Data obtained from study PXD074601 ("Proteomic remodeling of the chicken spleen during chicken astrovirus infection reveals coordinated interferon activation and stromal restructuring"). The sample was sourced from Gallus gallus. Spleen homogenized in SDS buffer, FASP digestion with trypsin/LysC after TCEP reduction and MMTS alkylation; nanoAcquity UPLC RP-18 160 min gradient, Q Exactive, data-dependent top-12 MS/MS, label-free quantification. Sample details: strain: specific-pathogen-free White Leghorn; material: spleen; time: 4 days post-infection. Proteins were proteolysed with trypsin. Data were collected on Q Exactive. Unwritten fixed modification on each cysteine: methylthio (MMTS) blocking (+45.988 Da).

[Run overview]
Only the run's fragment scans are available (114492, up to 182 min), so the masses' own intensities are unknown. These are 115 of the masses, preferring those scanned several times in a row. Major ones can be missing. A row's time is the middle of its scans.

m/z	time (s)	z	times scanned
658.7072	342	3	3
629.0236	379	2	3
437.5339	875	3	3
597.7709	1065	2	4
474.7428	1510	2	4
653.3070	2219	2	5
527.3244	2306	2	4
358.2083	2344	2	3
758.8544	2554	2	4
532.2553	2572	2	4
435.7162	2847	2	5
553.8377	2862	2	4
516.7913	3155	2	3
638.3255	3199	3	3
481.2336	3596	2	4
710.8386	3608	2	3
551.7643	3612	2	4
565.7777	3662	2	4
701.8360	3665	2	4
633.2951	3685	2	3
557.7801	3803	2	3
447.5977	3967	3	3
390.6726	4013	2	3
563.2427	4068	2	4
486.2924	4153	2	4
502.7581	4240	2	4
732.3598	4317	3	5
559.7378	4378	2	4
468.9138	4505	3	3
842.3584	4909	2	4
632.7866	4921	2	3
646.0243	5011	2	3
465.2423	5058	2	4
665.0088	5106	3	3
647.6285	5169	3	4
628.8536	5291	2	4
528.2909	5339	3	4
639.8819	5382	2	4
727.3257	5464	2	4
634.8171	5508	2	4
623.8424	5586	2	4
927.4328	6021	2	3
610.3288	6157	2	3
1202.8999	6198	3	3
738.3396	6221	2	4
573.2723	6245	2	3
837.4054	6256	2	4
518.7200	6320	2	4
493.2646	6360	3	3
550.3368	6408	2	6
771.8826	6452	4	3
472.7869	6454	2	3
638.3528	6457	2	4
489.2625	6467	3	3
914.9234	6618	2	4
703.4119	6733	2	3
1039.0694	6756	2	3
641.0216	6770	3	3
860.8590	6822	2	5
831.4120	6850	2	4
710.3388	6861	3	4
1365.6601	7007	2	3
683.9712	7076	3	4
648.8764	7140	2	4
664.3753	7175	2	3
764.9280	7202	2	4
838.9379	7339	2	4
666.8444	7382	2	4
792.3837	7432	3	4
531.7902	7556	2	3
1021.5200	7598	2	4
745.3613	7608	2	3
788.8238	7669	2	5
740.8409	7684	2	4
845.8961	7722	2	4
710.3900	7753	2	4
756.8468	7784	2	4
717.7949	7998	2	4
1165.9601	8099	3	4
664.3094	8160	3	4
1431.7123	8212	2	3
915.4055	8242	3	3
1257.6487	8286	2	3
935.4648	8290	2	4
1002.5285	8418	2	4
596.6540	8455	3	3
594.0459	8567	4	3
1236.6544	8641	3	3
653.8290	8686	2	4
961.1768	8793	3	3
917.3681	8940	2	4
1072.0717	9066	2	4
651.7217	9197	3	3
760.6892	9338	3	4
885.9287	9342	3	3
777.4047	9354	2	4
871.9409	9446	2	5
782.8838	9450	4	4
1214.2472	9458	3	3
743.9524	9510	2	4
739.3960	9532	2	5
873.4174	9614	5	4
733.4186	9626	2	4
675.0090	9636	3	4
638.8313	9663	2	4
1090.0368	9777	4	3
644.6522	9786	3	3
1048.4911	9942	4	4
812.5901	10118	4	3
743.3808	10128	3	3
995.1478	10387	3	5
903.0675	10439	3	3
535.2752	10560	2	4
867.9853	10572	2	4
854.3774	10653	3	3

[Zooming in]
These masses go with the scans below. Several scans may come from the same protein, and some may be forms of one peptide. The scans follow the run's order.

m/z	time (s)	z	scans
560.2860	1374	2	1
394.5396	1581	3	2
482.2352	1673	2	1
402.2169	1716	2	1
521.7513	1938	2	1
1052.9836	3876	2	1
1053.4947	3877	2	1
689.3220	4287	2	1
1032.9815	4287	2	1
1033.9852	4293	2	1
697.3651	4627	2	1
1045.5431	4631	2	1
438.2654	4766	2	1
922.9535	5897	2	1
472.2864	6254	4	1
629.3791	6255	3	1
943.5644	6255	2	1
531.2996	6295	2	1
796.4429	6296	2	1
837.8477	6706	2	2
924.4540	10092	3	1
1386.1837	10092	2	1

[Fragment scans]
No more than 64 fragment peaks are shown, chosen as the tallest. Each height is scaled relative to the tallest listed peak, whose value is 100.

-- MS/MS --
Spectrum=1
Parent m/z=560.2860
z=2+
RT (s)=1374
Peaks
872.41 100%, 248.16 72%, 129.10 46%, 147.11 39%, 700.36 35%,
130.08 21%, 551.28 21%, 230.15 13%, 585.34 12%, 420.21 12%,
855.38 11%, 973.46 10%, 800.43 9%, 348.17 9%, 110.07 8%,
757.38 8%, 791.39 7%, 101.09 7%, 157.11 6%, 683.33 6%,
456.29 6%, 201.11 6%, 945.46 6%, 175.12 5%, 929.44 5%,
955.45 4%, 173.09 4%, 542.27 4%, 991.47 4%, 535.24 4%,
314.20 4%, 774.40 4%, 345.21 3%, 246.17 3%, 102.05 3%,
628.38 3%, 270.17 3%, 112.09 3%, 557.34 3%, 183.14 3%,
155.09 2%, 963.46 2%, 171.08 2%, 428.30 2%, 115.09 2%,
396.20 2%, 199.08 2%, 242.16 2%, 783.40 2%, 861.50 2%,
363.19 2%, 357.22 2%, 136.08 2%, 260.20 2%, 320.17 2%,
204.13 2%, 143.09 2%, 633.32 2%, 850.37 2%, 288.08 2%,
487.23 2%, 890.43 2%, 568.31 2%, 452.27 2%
Likeliest peptide: RISVEDGDTK
Conf.: near certain
Lower-ranked matches: none
Peaks accounted for:
872.41	b8
248.16	y2
129.10	y1-H2O
147.11	y1
700.36	b6
130.08	y1-NH3
551.28	prec-H2O 2+
230.15	y2-H2O
585.34	b5
420.21	y4
855.38	b8-NH3
973.46	b9
757.38	b7
683.33	b6-NH3
456.29	b4
945.46	a9
955.45	b9-H2O
535.24	y5
102.05	imm. E
112.09	imm. R-NH3
557.34	a5
963.46	y9
428.30	a4
363.19	y3
357.22	b3
850.37	y8
288.08	int DGD
487.23	b9 2+
568.31	b5-NH3

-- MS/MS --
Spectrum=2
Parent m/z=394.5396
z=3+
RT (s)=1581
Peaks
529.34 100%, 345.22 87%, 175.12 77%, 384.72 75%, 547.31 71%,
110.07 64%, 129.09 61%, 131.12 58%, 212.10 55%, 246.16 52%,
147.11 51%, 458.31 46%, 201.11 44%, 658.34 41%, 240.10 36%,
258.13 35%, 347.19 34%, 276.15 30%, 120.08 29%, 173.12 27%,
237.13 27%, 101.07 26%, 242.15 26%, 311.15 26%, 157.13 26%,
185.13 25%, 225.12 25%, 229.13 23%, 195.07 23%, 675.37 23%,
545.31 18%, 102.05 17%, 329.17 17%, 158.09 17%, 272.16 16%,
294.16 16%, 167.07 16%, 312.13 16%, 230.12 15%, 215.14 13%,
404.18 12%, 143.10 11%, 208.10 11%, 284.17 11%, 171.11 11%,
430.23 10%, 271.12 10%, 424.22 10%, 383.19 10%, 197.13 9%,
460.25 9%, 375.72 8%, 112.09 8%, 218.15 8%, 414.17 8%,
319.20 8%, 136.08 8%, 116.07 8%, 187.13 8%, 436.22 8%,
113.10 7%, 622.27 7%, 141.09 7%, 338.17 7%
Likeliest peptide: HHFEALQTAK
Conf.: long shot
Lower-ranked matches: none
Peaks accounted for:
110.07	imm. H
147.11	y1
120.08	imm. F
102.05	imm. E
272.16	y5-NH3 2+
404.18	b3-H2O
430.23	y4-NH3
218.15	y2
319.20	y3
622.27	b5

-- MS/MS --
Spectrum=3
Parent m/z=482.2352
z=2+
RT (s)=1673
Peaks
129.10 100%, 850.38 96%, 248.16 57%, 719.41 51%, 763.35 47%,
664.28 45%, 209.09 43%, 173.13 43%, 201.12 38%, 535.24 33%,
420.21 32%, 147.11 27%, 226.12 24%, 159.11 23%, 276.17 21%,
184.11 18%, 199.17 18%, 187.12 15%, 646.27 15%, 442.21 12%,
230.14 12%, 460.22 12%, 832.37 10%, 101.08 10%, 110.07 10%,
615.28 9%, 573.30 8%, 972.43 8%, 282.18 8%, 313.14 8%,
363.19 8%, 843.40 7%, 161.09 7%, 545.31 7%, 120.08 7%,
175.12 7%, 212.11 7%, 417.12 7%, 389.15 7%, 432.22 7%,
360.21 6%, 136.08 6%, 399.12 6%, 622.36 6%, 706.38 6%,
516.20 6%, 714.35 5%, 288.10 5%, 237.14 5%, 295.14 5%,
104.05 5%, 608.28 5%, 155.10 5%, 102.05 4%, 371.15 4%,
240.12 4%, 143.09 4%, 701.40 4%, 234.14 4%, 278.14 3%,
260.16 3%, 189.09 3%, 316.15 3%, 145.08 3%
Relative to scan 1, the neutral mass is about 156.10 Da lighter. Shared peaks include that scan's y1, y2, y3, y4, y5 and y8. Moved by the same mass: scan 1's b3 to 201.12 (b2 here).
Likeliest peptide: ISVEDGDTK
Conf.: near certain
Lower-ranked matches: none
Peaks accounted for:
129.10	y1-H2O
850.38	y8
248.16	y2
763.35	y7
664.28	y6
201.12	b2
535.24	y5
420.21	y4
147.11	y1
646.27	y6-H2O
832.37	y8-H2O
282.18	b3-H2O
363.19	y3
417.12	int EDGD
316.15	int SVE
Likely co-fragmented peptide: LIDKEEVSHDTR (3+), giving y1 175.12, y2 276.17, y5 615.28, y6 714.35, y7 843.40, y8 972.43

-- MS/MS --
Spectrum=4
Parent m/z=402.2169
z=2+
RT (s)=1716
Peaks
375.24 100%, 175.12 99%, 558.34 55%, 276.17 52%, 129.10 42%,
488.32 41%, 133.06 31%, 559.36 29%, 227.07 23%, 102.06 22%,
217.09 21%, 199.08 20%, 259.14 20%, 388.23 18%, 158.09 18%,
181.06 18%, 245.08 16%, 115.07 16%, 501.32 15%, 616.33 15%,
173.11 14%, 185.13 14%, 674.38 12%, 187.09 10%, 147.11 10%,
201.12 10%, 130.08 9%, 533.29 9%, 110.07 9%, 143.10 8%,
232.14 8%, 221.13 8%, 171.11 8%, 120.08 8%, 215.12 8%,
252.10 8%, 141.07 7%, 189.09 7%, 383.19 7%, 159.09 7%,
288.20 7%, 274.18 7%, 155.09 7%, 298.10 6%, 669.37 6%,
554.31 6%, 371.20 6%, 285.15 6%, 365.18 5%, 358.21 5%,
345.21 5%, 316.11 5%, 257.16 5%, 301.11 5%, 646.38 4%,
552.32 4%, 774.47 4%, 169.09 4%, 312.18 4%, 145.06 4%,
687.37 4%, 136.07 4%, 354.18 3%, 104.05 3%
Likeliest peptide: EDALVTR
Conf.: near certain
Lower-ranked matches: none
Peaks accounted for:
375.24	y3
175.12	y1
276.17	y2
488.32	y4
559.36	y5
227.07	b2-H2O
259.14	y2-NH3
158.09	y1-NH3
674.38	y6
298.10	b3-H2O
358.21	y3-NH3
316.11	b3

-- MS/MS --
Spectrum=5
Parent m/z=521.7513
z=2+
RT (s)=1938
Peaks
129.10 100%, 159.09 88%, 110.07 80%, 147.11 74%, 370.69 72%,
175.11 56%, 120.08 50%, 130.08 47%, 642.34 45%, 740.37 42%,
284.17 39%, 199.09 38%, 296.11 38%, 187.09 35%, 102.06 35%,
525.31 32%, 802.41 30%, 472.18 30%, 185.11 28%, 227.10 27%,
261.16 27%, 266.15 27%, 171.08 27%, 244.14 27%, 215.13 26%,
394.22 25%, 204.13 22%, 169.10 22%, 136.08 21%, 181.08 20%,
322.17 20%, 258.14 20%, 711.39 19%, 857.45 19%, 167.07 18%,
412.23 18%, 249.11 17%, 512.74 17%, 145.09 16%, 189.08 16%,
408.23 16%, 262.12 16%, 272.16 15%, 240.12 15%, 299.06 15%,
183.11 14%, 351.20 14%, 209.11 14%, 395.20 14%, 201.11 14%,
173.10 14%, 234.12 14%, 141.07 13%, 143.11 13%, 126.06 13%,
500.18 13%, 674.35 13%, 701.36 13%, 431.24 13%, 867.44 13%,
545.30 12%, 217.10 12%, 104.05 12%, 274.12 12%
Likeliest peptide: ESDWIQHK
Conf.: near certain
Lower-ranked matches: none
Peaks accounted for:
159.09	imm. W
110.07	imm. H
147.11	y1
284.17	y2
102.06	a1
525.31	y4
394.22	y3-H2O
711.39	y5
412.23	y3
512.74	prec-H2O 2+
189.08	a2
395.20	y3-NH3
500.18	b4-H2O

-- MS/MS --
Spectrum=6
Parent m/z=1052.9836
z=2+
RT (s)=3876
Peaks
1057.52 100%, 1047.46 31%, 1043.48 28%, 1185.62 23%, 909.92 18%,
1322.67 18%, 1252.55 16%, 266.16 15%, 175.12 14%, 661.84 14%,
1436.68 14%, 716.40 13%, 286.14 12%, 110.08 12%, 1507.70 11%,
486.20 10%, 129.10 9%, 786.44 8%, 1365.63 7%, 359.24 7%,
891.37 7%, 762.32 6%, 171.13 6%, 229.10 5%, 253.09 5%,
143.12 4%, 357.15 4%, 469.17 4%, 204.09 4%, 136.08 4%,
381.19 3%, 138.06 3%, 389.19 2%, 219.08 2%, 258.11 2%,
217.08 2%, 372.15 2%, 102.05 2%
Likeliest peptide: AVDMSYDHKPEDEVELAR isolated at M+1
Conf.: very likely
Lower-ranked matches: none
Peaks accounted for:
1057.52	y9
1047.46	b9
1043.48	prec-H2O 2+
1185.62	y10
909.92	y15 2+
1322.67	y11
266.16	int HK
175.12	y1
661.84	y11 2+
716.40	y6
286.14	b3
486.20	b5-H2O
359.24	y3
253.09	int DH
143.12	a2
136.08	imm. Y
381.19	int DHK
219.08	int MS
102.05	imm. E

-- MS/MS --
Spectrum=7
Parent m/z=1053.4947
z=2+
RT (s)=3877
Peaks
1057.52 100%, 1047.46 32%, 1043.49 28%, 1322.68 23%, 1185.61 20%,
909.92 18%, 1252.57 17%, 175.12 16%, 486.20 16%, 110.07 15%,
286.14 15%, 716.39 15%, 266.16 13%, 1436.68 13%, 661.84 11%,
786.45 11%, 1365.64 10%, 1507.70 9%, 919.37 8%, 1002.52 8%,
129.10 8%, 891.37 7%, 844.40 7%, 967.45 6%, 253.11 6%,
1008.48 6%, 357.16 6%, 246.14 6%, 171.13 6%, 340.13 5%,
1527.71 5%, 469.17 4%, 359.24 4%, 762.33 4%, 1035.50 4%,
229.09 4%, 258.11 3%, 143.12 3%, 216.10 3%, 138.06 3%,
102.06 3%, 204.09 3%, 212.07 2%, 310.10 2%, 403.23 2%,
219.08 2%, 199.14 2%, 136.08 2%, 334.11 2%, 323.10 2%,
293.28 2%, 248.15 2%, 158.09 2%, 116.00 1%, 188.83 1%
Likeliest peptide: AVDMSYDHKPEDEVELAR isolated at M+2
Conf.: near certain
Lower-ranked matches: none
Peaks accounted for:
1057.52	y9
1047.46	b9
1043.49	prec-H2O 2+
1322.68	y11
1185.61	y10
909.92	y15 2+
175.12	y1
486.20	b5-H2O
110.07	imm. H
286.14	b3
716.39	y6
266.16	int HK
661.84	y11 2+
919.37	b8
891.37	a8
844.40	y14 2+
967.45	y16 2+
359.24	y3
143.12	a2
102.06	imm. E
219.08	int MS
136.08	imm. Y
334.11	int DMS
158.09	y1-NH3

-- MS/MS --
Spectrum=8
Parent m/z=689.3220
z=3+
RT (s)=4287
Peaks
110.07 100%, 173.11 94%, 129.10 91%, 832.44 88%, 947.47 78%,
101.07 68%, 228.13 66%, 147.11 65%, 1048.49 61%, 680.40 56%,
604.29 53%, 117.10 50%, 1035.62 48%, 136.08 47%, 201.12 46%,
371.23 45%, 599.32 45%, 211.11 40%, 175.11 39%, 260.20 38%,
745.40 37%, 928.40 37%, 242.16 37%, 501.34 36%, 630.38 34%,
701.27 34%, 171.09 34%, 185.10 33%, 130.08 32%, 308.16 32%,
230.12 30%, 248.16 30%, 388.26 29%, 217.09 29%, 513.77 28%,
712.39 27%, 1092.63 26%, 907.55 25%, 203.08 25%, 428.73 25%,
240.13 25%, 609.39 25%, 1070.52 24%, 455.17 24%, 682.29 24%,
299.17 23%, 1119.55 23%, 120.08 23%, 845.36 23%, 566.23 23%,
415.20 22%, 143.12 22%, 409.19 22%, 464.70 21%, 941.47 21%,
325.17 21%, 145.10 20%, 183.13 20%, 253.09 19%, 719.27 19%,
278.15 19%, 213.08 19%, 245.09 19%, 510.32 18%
Likeliest peptide: VQAMHDYTATDSDELQLK isolated at M+1
Conf.: near certain
Lower-ranked matches: none
Peaks accounted for:
110.07	imm. H
832.44	y7
947.47	y8
101.07	imm. Q
228.13	b2
147.11	y1
136.08	imm. Y
371.23	y3-NH3
260.20	y2
745.40	y6
928.40	b8-H2O
501.34	y4
630.38	y5
388.26	y3
455.17	int AMHD
682.29	b6
299.17	b3
1119.55	y10
845.36	b7
464.70	b8-H2O 2+

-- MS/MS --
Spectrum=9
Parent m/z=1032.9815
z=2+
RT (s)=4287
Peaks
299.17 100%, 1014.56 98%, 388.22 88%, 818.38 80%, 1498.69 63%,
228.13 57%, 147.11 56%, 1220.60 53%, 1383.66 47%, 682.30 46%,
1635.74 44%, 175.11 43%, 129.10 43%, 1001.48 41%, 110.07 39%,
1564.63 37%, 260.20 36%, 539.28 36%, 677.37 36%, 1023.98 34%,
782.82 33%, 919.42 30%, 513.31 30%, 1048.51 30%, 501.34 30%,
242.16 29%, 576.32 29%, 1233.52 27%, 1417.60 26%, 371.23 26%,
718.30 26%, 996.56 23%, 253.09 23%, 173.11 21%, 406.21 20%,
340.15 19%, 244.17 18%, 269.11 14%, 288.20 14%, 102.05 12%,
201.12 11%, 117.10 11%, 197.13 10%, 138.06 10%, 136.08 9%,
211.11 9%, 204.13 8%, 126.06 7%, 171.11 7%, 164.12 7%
Likeliest peptide: VQAMHDYTATDSDELQLK
Conf.: near certain
Lower-ranked matches: none
Peaks accounted for:
299.17	b3
818.38	y14 2+
1498.69	y13
228.13	b2
147.11	y1
1220.60	y11
1383.66	y12
682.30	b6
1635.74	y14
129.10	y1-H2O
110.07	imm. H
1564.63	b14
260.20	y2
1023.98	prec-H2O 2+
782.82	b14 2+
919.42	y16 2+
1048.51	y9
501.34	y4
1233.52	b11
371.23	y3-NH3
718.30	b13 2+
253.09	int HD
340.15	int AMH
269.11	int MH
136.08	imm. Y
211.11	b2-NH3

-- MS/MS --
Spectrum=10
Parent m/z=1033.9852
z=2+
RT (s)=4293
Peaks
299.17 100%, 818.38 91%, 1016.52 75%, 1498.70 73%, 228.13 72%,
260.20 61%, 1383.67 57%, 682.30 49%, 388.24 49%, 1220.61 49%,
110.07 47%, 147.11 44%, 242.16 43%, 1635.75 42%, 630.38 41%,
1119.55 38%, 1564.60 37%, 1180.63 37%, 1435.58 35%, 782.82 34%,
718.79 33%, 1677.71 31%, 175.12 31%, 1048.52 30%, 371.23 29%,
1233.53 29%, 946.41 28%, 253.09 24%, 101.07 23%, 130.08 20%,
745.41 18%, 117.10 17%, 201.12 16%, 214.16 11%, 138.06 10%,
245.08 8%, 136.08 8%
Likeliest peptide: VQAMHDYTATDSDELQLK isolated at M+2
Conf.: near certain
Lower-ranked matches: none
Peaks accounted for:
299.17	b3
818.38	y14 2+
1498.70	y13
228.13	b2
260.20	y2
1383.67	y12
682.30	b6
1220.61	y11
110.07	imm. H
147.11	y1
1635.75	y14
630.38	y5
1119.55	y10
1564.60	b14
1435.58	b13
782.82	b14 2+
1677.71	b15
1048.52	y9
371.23	y3-NH3
1233.53	b11
946.41	b8
253.09	int HD
101.07	imm. Q
130.08	y1-NH3
745.41	y6
245.08	int DE
136.08	imm. Y

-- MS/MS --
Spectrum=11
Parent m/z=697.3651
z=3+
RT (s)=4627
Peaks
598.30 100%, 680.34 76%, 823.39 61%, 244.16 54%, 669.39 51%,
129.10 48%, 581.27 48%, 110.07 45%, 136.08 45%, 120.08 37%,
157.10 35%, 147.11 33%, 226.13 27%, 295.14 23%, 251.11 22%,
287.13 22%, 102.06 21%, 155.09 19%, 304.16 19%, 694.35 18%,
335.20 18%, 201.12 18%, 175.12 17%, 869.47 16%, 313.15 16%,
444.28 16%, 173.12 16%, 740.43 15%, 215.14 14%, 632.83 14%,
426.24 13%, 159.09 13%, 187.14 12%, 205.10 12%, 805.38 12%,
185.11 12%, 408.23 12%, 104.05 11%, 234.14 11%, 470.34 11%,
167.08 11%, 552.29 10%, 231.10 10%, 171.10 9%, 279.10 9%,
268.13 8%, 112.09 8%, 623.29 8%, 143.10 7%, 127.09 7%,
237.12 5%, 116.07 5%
Likeliest peptide: TVNHELEPSTLEAPGASIPK
Conf.: very likely
Lower-ranked matches: none
Peaks accounted for:
823.39	b7
669.39	y7
581.27	b5
110.07	imm. H
147.11	y1
694.35	b6
335.20	y7 2+
869.47	y9
313.15	int PGAS
444.28	y4
740.43	y8
426.24	y9-H2O 2+
805.38	b7-H2O

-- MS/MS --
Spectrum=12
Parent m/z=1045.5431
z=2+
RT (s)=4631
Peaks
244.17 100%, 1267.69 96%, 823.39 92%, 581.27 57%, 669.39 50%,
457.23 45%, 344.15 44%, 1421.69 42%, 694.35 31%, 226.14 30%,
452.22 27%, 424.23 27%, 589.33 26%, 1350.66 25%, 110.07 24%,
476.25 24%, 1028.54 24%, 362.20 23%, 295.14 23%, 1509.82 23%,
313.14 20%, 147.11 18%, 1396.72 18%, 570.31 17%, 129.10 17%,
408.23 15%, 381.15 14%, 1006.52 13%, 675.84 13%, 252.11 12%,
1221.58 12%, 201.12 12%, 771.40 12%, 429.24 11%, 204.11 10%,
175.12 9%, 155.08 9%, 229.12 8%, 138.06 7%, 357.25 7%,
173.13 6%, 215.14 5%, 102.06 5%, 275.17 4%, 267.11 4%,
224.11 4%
The same neutral mass as scan 11, at another charge and at about the same time. Recurring here: scan 11's b5, b6, b7, y1 and y7.
Likeliest peptide: TVNHELEPSTLEAPGASIPK
Conf.: near certain
Lower-ranked matches: none
Peaks accounted for:
244.17	y2
1267.69	y13
823.39	b7
581.27	b5
669.39	y7
1421.69	b13
694.35	b6
452.22	b4
424.23	a4
1350.66	b12
110.07	imm. H
1509.82	y15
147.11	y1
129.10	y1-H2O
381.15	int NHE
675.84	b12 2+
252.11	int NH
201.12	b2
155.08	int PG
357.25	y3
173.13	a2
215.14	int TL
102.06	imm. E
267.11	int HE
224.11	int NH-CO

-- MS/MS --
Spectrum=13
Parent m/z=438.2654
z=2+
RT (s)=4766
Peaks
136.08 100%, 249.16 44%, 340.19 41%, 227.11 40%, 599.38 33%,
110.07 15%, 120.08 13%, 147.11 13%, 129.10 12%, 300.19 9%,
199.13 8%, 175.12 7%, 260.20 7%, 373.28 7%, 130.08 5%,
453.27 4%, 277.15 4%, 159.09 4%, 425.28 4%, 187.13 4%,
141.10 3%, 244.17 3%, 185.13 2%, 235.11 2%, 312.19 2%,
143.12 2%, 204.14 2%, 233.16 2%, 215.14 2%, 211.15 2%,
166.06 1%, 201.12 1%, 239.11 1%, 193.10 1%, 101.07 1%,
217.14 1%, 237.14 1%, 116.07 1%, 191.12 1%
Likeliest peptide: YLPEIIK
Conf.: likely
Lower-ranked matches: none
Peaks accounted for:
136.08	imm. Y
249.16	a2
340.19	int LPE
599.38	y5
147.11	y1
300.19	y5 2+
260.20	y2
373.28	y3
453.27	int LPEI
277.15	b2
211.15	int LP

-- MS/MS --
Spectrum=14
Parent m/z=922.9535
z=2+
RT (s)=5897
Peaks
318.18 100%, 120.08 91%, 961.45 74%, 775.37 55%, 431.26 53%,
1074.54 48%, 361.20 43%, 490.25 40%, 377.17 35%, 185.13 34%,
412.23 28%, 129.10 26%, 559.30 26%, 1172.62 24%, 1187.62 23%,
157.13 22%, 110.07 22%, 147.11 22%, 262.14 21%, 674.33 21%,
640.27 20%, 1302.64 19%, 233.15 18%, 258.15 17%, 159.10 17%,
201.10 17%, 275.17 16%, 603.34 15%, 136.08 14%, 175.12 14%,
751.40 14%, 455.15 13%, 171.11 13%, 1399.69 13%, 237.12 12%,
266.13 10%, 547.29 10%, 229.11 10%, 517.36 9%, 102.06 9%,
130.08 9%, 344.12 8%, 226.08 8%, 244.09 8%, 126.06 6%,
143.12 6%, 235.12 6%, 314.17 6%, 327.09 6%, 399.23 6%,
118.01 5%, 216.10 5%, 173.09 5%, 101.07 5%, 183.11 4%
Likeliest peptide: IAENNDLLWTDFHQK isolated at M+1
Conf.: near certain
Lower-ranked matches: none
Peaks accounted for:
120.08	imm. F
961.45	y7
775.37	y6
1074.54	y8
185.13	b2
412.23	y3
129.10	y1-H2O
559.30	y4
1187.62	y9
157.13	a2
110.07	imm. H
147.11	y1
674.33	y5
640.27	b6-NH3
1302.64	y10
258.15	y2-NH3
275.17	y2
1399.69	y11-NH3
266.13	int HQ
102.06	imm. E
344.12	int NND
226.08	int EN-H2O
244.09	int EN
314.17	b3
216.10	int EN-CO
101.07	imm. Q

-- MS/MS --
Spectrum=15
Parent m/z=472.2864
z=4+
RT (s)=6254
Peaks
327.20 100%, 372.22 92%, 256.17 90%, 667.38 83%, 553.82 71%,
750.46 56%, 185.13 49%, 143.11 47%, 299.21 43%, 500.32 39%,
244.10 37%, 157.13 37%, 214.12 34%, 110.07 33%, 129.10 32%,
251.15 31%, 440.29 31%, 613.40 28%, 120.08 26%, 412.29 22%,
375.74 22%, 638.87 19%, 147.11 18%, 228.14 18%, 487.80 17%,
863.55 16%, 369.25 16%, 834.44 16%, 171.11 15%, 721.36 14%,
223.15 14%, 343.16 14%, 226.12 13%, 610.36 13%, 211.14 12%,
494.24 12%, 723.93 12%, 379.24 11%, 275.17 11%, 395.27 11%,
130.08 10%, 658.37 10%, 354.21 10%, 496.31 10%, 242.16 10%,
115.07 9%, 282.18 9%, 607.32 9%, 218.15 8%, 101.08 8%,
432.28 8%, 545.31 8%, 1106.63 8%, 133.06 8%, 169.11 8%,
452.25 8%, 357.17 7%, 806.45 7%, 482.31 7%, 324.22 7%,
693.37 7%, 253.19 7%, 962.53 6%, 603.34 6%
Likeliest peptide: LAAAILGGIDQIHIKPGAK
Conf.: near certain
Lower-ranked matches: none
Peaks accounted for:
327.20	b4
372.22	y4
256.17	b3
667.38	y13 2+
553.82	y10 2+
750.46	y7
185.13	b2
299.21	a4
500.32	y5
157.13	a2
110.07	imm. H
251.15	int IH
440.29	b5
613.40	y6
412.29	a5
375.74	y7 2+
638.87	y12 2+
147.11	y1
228.14	int LGG
487.80	y9-NH3 2+
863.55	y8
369.25	int AAIL
171.11	int LG
223.15	int IH-CO
343.16	int GGID
610.36	y11 2+
494.24	int DQIH
723.93	y14 2+
275.17	y3
658.37	y13-H2O 2+
354.21	y4-H2O
496.31	y9 2+
218.15	y2
432.28	y8 2+
545.31	y10-NH3 2+
1106.63	y10
357.17	int IDQ

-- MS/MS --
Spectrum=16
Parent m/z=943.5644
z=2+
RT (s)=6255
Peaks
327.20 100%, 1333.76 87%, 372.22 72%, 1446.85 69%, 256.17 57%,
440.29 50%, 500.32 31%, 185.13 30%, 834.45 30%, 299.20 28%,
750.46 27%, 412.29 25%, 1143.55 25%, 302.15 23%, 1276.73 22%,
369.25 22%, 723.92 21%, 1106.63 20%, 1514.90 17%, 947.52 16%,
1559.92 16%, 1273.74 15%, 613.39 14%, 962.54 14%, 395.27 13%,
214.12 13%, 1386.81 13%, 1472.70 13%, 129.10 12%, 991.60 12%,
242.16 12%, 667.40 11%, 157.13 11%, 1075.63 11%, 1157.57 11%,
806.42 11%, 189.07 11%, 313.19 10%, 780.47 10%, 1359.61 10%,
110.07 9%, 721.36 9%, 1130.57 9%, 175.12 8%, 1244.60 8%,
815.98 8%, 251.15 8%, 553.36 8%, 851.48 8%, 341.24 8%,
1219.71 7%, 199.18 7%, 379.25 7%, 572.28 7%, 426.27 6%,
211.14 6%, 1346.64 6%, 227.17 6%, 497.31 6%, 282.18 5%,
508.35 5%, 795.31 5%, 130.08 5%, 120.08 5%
The same neutral mass as scan 15, at another charge and at about the same time. The peaks in common include that scan's b3, b4, b5, y4, y5, y7, y10 and y14 2+.
Likeliest peptide: LAAAILGGIDQIHIKPGAK
Conf.: near certain
Lower-ranked matches: none
Peaks accounted for:
327.20	b4
1333.76	y13
372.22	y4
1446.85	y14
256.17	b3
440.29	b5
500.32	y5
185.13	b2
750.46	y7
412.29	a5
1276.73	y12
369.25	int AAIL
723.92	y14 2+
1106.63	y10
1514.90	b15
1559.92	y15
1273.74	b13
214.12	int AAA
1386.81	b14
129.10	y1-H2O
991.60	y9
157.13	a2
780.47	y15 2+
110.07	imm. H
815.98	y16 2+
251.15	int IH
1219.71	y11
379.25	int HIK
227.17	int IL

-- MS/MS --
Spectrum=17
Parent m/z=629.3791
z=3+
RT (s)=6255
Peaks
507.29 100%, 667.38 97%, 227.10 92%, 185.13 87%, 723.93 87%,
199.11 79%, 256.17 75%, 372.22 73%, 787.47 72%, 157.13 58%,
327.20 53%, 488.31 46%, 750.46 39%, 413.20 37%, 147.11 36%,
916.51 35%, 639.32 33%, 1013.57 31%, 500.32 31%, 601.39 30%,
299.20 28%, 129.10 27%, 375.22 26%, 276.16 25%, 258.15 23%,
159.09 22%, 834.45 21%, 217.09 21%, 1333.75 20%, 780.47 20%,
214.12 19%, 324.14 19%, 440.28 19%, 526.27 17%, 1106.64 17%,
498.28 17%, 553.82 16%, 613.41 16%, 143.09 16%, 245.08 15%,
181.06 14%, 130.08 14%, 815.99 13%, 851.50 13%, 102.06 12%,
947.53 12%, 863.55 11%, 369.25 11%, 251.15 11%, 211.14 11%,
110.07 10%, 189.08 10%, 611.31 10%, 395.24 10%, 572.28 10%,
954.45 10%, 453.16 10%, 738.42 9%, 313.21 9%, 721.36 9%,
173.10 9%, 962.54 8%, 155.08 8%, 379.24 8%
Same neutral mass as scan 15, at another charge and at about the same time. The peaks in common include that scan's y5, y6, y7, y8, y10, y10 2+, y13 2+ and y14 2+.
Likeliest peptide: LAAAILGGIDQIHIKPGAK
Conf.: near certain
Lower-ranked matches: none
Peaks accounted for:
667.38	y13 2+
185.13	b2
723.93	y14 2+
256.17	b3
372.22	y4
157.13	a2
327.20	b4
750.46	y7
147.11	y1
500.32	y5
258.15	y3-NH3
1333.75	y13
780.47	y15 2+
214.12	int AAA
440.28	b5
1106.64	y10
553.82	y10 2+
613.41	y6
815.99	y16 2+
851.50	y17 2+
863.55	y8
369.25	int AAIL
251.15	int IH
110.07	imm. H
155.08	int PG
Likely co-fragmented peptide: EDPEWILVEK (2+), giving y2 276.16, y3 375.22, y4 488.31, y5 601.39, y6 787.47, y7 916.51, y8 1013.57

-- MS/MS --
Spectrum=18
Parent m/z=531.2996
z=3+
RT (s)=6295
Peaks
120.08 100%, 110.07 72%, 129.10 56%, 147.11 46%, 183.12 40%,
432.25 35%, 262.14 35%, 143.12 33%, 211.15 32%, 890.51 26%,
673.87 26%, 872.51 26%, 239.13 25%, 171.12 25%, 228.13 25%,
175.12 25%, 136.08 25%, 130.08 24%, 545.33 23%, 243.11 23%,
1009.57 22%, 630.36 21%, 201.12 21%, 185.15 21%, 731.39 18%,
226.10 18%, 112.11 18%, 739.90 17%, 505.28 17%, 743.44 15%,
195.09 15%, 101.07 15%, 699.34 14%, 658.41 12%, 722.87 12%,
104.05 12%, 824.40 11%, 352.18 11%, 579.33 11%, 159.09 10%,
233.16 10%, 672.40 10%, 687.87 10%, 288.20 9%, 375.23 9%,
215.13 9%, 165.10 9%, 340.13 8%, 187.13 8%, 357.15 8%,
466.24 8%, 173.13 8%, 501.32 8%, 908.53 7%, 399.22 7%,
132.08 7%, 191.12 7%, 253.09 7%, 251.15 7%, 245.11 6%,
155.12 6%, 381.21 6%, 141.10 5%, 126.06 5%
Likeliest peptide: LNQNLHDVLLGLDK
Conf.: near certain
Lower-ranked matches: none
Peaks accounted for:
110.07	imm. H
129.10	y1-H2O
147.11	y1
432.25	y4
262.14	y2
673.87	y12-H2O 2+
872.51	y8
228.13	b2
545.33	y5
1009.57	y9
731.39	y13-NH3 2+
739.90	y13 2+
505.28	y9 2+
101.07	imm. Q
658.41	y6
352.18	b6-NH3 2+
375.23	y3
357.15	int NQN
399.22	int LGLD
245.11	y2-NH3

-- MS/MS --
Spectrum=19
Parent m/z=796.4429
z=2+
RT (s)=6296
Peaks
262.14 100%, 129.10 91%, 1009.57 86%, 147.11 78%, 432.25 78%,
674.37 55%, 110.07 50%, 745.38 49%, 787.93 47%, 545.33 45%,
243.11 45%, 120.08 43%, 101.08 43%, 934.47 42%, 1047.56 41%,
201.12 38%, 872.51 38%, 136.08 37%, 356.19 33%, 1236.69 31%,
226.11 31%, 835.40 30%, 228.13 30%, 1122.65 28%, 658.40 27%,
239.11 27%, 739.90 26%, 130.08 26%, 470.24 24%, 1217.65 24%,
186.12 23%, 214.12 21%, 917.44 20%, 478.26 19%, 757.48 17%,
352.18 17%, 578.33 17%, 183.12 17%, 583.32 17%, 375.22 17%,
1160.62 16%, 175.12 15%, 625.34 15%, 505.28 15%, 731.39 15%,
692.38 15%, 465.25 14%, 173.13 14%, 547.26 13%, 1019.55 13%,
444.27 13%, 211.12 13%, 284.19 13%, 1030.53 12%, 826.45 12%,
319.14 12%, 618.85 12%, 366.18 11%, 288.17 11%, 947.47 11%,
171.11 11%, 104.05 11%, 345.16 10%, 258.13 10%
Same neutral mass as scan 18, at another charge and at about the same time. The peaks in common include that scan's y3, y4, y5, y6, y8, y9, y9 2+ and y13 2+.
Likeliest peptide: LNQNLHDVLLGLDK
Conf.: near certain
Lower-ranked matches: none
Peaks accounted for:
262.14	y2
1009.57	y9
147.11	y1
432.25	y4
674.37	y12-NH3 2+
110.07	imm. H
787.93	prec-NH3 2+
545.33	y5
243.11	int NQ
934.47	b8
1047.56	b9
872.51	y8
356.19	b3
1236.69	y11
835.40	b7
228.13	b2
1122.65	y10
658.40	y6
739.90	y13 2+
470.24	b4
1217.65	b11
917.44	b8-NH3
757.48	y7
583.32	b5
375.22	y3
1160.62	b10
505.28	y9 2+
731.39	y13-NH3 2+
465.25	int LHDV
1030.53	b9-NH3
618.85	y11 2+
171.11	int LG

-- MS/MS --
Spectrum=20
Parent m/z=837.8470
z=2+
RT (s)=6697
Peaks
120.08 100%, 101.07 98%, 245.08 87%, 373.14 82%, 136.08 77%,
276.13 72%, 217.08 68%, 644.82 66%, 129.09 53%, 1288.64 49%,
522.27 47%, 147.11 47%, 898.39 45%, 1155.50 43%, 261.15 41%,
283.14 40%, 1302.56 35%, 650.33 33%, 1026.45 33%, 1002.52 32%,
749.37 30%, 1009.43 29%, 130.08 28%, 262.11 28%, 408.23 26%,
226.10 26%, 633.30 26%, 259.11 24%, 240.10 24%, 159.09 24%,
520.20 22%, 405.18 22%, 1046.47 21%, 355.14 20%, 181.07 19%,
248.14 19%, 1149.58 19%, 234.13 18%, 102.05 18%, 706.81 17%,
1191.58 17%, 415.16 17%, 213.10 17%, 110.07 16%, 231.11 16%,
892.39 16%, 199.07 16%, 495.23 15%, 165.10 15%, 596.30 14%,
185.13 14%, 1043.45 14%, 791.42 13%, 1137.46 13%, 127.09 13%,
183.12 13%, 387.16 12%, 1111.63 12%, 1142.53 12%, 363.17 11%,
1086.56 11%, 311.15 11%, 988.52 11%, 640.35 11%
Likeliest peptide: DEQFEQCVQNFNK
Conf.: near certain
Lower-ranked matches: none
Peaks accounted for:
120.08	imm. F
101.07	imm. Q
245.08	b2
373.14	b3
217.08	a2
522.27	y4
898.39	y7
1155.50	y9
261.15	y2
1302.56	y10
650.33	y5
1026.45	y8
1009.43	y8-NH3
408.23	y3
633.30	y5-NH3
520.20	b4
405.18	int EQF
706.81	y11-H2O 2+
1137.46	y9-H2O

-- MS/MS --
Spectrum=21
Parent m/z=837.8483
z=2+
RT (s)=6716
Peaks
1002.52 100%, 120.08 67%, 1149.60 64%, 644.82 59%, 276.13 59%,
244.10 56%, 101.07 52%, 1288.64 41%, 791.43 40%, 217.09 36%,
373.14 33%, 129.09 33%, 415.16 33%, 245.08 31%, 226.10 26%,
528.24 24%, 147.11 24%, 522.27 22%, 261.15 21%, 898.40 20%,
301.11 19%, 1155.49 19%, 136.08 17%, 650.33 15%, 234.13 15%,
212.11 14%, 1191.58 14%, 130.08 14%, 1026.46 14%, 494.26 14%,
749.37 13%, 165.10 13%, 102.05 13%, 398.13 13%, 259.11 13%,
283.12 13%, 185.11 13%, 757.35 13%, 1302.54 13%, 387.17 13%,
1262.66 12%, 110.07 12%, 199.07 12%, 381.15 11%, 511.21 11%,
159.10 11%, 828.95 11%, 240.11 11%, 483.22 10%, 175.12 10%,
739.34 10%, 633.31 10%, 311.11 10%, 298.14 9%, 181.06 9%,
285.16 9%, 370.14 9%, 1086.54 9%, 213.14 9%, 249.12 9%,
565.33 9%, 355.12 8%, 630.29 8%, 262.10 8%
The same precursor as scan 20 and at about the same time. The peaks in common include that scan's b3, y2, y4, y5, y7, y8, y9 and y10.
Likeliest peptide: DEQFEQCVQNFNK
Conf.: near certain
Lower-ranked matches: none
Peaks accounted for:
120.08	imm. F
101.07	imm. Q
373.14	b3
245.08	b2
147.11	y1
522.27	y4
261.15	y2
898.40	y7
1155.49	y9
650.33	y5
1026.46	y8
1302.54	y10
633.31	y5-NH3
355.12	b3-H2O

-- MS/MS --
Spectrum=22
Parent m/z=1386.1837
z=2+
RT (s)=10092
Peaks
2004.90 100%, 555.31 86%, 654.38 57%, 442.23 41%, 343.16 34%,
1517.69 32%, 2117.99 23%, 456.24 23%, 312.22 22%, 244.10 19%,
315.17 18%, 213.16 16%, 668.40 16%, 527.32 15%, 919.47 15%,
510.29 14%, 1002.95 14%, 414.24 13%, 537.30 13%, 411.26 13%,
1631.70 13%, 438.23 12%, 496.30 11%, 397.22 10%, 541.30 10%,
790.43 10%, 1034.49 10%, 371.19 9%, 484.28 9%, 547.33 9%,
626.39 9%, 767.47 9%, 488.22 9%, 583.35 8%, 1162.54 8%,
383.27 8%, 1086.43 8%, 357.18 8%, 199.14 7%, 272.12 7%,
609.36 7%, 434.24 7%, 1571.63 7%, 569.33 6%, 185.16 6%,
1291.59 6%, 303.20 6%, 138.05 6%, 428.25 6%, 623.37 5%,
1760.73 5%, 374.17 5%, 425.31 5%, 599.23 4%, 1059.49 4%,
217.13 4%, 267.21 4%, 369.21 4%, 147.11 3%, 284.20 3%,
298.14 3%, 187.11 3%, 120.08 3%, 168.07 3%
Likeliest peptide: AGDVVLVIPFENPEEQDEGWLMGVK
Conf.: near certain
Lower-ranked matches: none
Peaks accounted for:
2004.90	y17
555.31	b6
654.38	b7
442.23	b5
343.16	b4
1517.69	y13
2117.99	y18
244.10	b3
315.17	a4
213.16	int VL
527.32	a6
919.47	y8
1002.95	y17 2+
414.24	a5
537.30	b6-H2O
790.43	y7
1034.49	y9
371.19	int GDVV
547.33	y5
626.39	a7
767.47	b8
488.22	int PFEN
1162.54	y10
199.14	int VV
272.12	int GDV
434.24	y4
185.16	int VL-CO
1291.59	y11
303.20	y3
374.17	int PFE
425.31	int VLVI
599.23	int PEEQD
1059.49	y18 2+
147.11	y1
120.08	imm. F

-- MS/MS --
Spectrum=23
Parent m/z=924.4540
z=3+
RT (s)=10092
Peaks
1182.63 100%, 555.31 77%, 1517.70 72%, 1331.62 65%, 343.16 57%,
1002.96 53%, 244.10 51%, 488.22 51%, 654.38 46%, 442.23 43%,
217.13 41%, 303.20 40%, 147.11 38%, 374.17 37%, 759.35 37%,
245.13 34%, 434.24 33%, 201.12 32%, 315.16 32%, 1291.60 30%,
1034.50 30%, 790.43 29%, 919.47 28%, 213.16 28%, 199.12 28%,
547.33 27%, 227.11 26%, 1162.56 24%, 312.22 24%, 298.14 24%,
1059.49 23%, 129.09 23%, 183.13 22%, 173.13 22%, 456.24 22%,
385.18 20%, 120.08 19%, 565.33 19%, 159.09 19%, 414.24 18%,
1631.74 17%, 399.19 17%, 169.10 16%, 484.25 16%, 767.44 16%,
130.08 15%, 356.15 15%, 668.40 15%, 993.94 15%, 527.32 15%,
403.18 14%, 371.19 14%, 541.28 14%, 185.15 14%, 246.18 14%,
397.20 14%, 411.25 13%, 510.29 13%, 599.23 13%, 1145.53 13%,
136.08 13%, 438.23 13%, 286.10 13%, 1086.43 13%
The same neutral mass as scan 22, at another charge and at about the same time. Recurring here: scan 22's y7, y8, y9, y10, y11, y13, y17 2+ and y18 2+.
Likeliest peptide: AGDVVLVIPFENPEEQDEGWLMGVK
Conf.: near certain
Lower-ranked matches: none
Peaks accounted for:
555.31	b6
1517.70	y13
343.16	b4
1002.96	y17 2+
654.38	b7
442.23	b5
303.20	y3
147.11	y1
374.17	int PFE
759.35	y13 2+
245.13	int PF
434.24	y4
315.16	a4
1291.60	y11
1034.50	y9
790.43	y7
919.47	y8
547.33	y5
1162.56	y10
1059.49	y18 2+
120.08	imm. F
159.09	imm. W
414.24	a5
1631.74	y14
993.94	y17-H2O 2+
527.32	a6
371.19	int GDVV
246.18	y2
599.23	int PEEQD
1145.53	y10-NH3

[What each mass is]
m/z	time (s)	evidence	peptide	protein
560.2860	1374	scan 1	RISVEDGDTK	rRNA 2'-O-methyltransferase fibrillarin (A0A8V0X119)
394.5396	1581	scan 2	HHFEALQTAK (only a guess)	BIN1, if the peptide is right
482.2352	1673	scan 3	ISVEDGDTK	rRNA 2'-O-methyltransferase fibrillarin (A0A8V0X119)
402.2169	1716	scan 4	EDALVTR	rRNA 2'-O-methyltransferase fibrillarin (A0A8V0X119)
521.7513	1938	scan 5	ESDWIQHK	BIN1
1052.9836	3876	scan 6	AVDMSYDHKPEDEVELAR isolated at M+1	PPM1G
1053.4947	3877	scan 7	AVDMSYDHKPEDEVELAR isolated at M+2	PPM1G
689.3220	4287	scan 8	VQAMHDYTATDSDELQLK isolated at M+1	BIN1
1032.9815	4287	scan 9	VQAMHDYTATDSDELQLK	BIN1
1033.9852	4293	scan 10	VQAMHDYTATDSDELQLK isolated at M+2	BIN1
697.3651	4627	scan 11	TVNHELEPSTLEAPGASIPK	BIN1
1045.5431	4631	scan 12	TVNHELEPSTLEAPGASIPK	BIN1
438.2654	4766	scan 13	YLPEIIK (uncertain)	PPM1G, if the peptide is right
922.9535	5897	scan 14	IAENNDLLWTDFHQK isolated at M+1	BIN1
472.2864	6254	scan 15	LAAAILGGIDQIHIKPGAK	rRNA 2'-O-methyltransferase fibrillarin (A0A8V0X119)
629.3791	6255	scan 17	LAAAILGGIDQIHIKPGAK	rRNA 2'-O-methyltransferase fibrillarin (A0A8V0X119)
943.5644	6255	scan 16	LAAAILGGIDQIHIKPGAK	rRNA 2'-O-methyltransferase fibrillarin (A0A8V0X119)
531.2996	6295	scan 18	LNQNLHDVLLGLDK	BIN1
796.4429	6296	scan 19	LNQNLHDVLLGLDK	BIN1
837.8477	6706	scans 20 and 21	DEQFEQCVQNFNK	BIN1
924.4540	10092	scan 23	AGDVVLVIPFENPEEQDEGWLMGVK	BIN1
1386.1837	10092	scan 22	AGDVVLVIPFENPEEQDEGWLMGVK	BIN1

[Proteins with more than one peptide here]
- Scans 1, 3, 4, 15, 16 and 17: 4 peptides of rRNA 2'-O-methyltransferase fibrillarin (A0A8V0X119). These scans cover residues 65-71, 84-93 and 106-124 of its 232 residues.
- Scans 5, 8, 9, 10, 11, 12, 14, 18, 19, 20, 21, 22 and 23: 7 peptides of Myc box-dependent-interacting protein 1 (BIN1, A0A8V0ZE73). These scans cover residues 41-53, 103-117, 259-272, 328-347 and 507-557 of its 575 residues. Scan 2 may belong here too.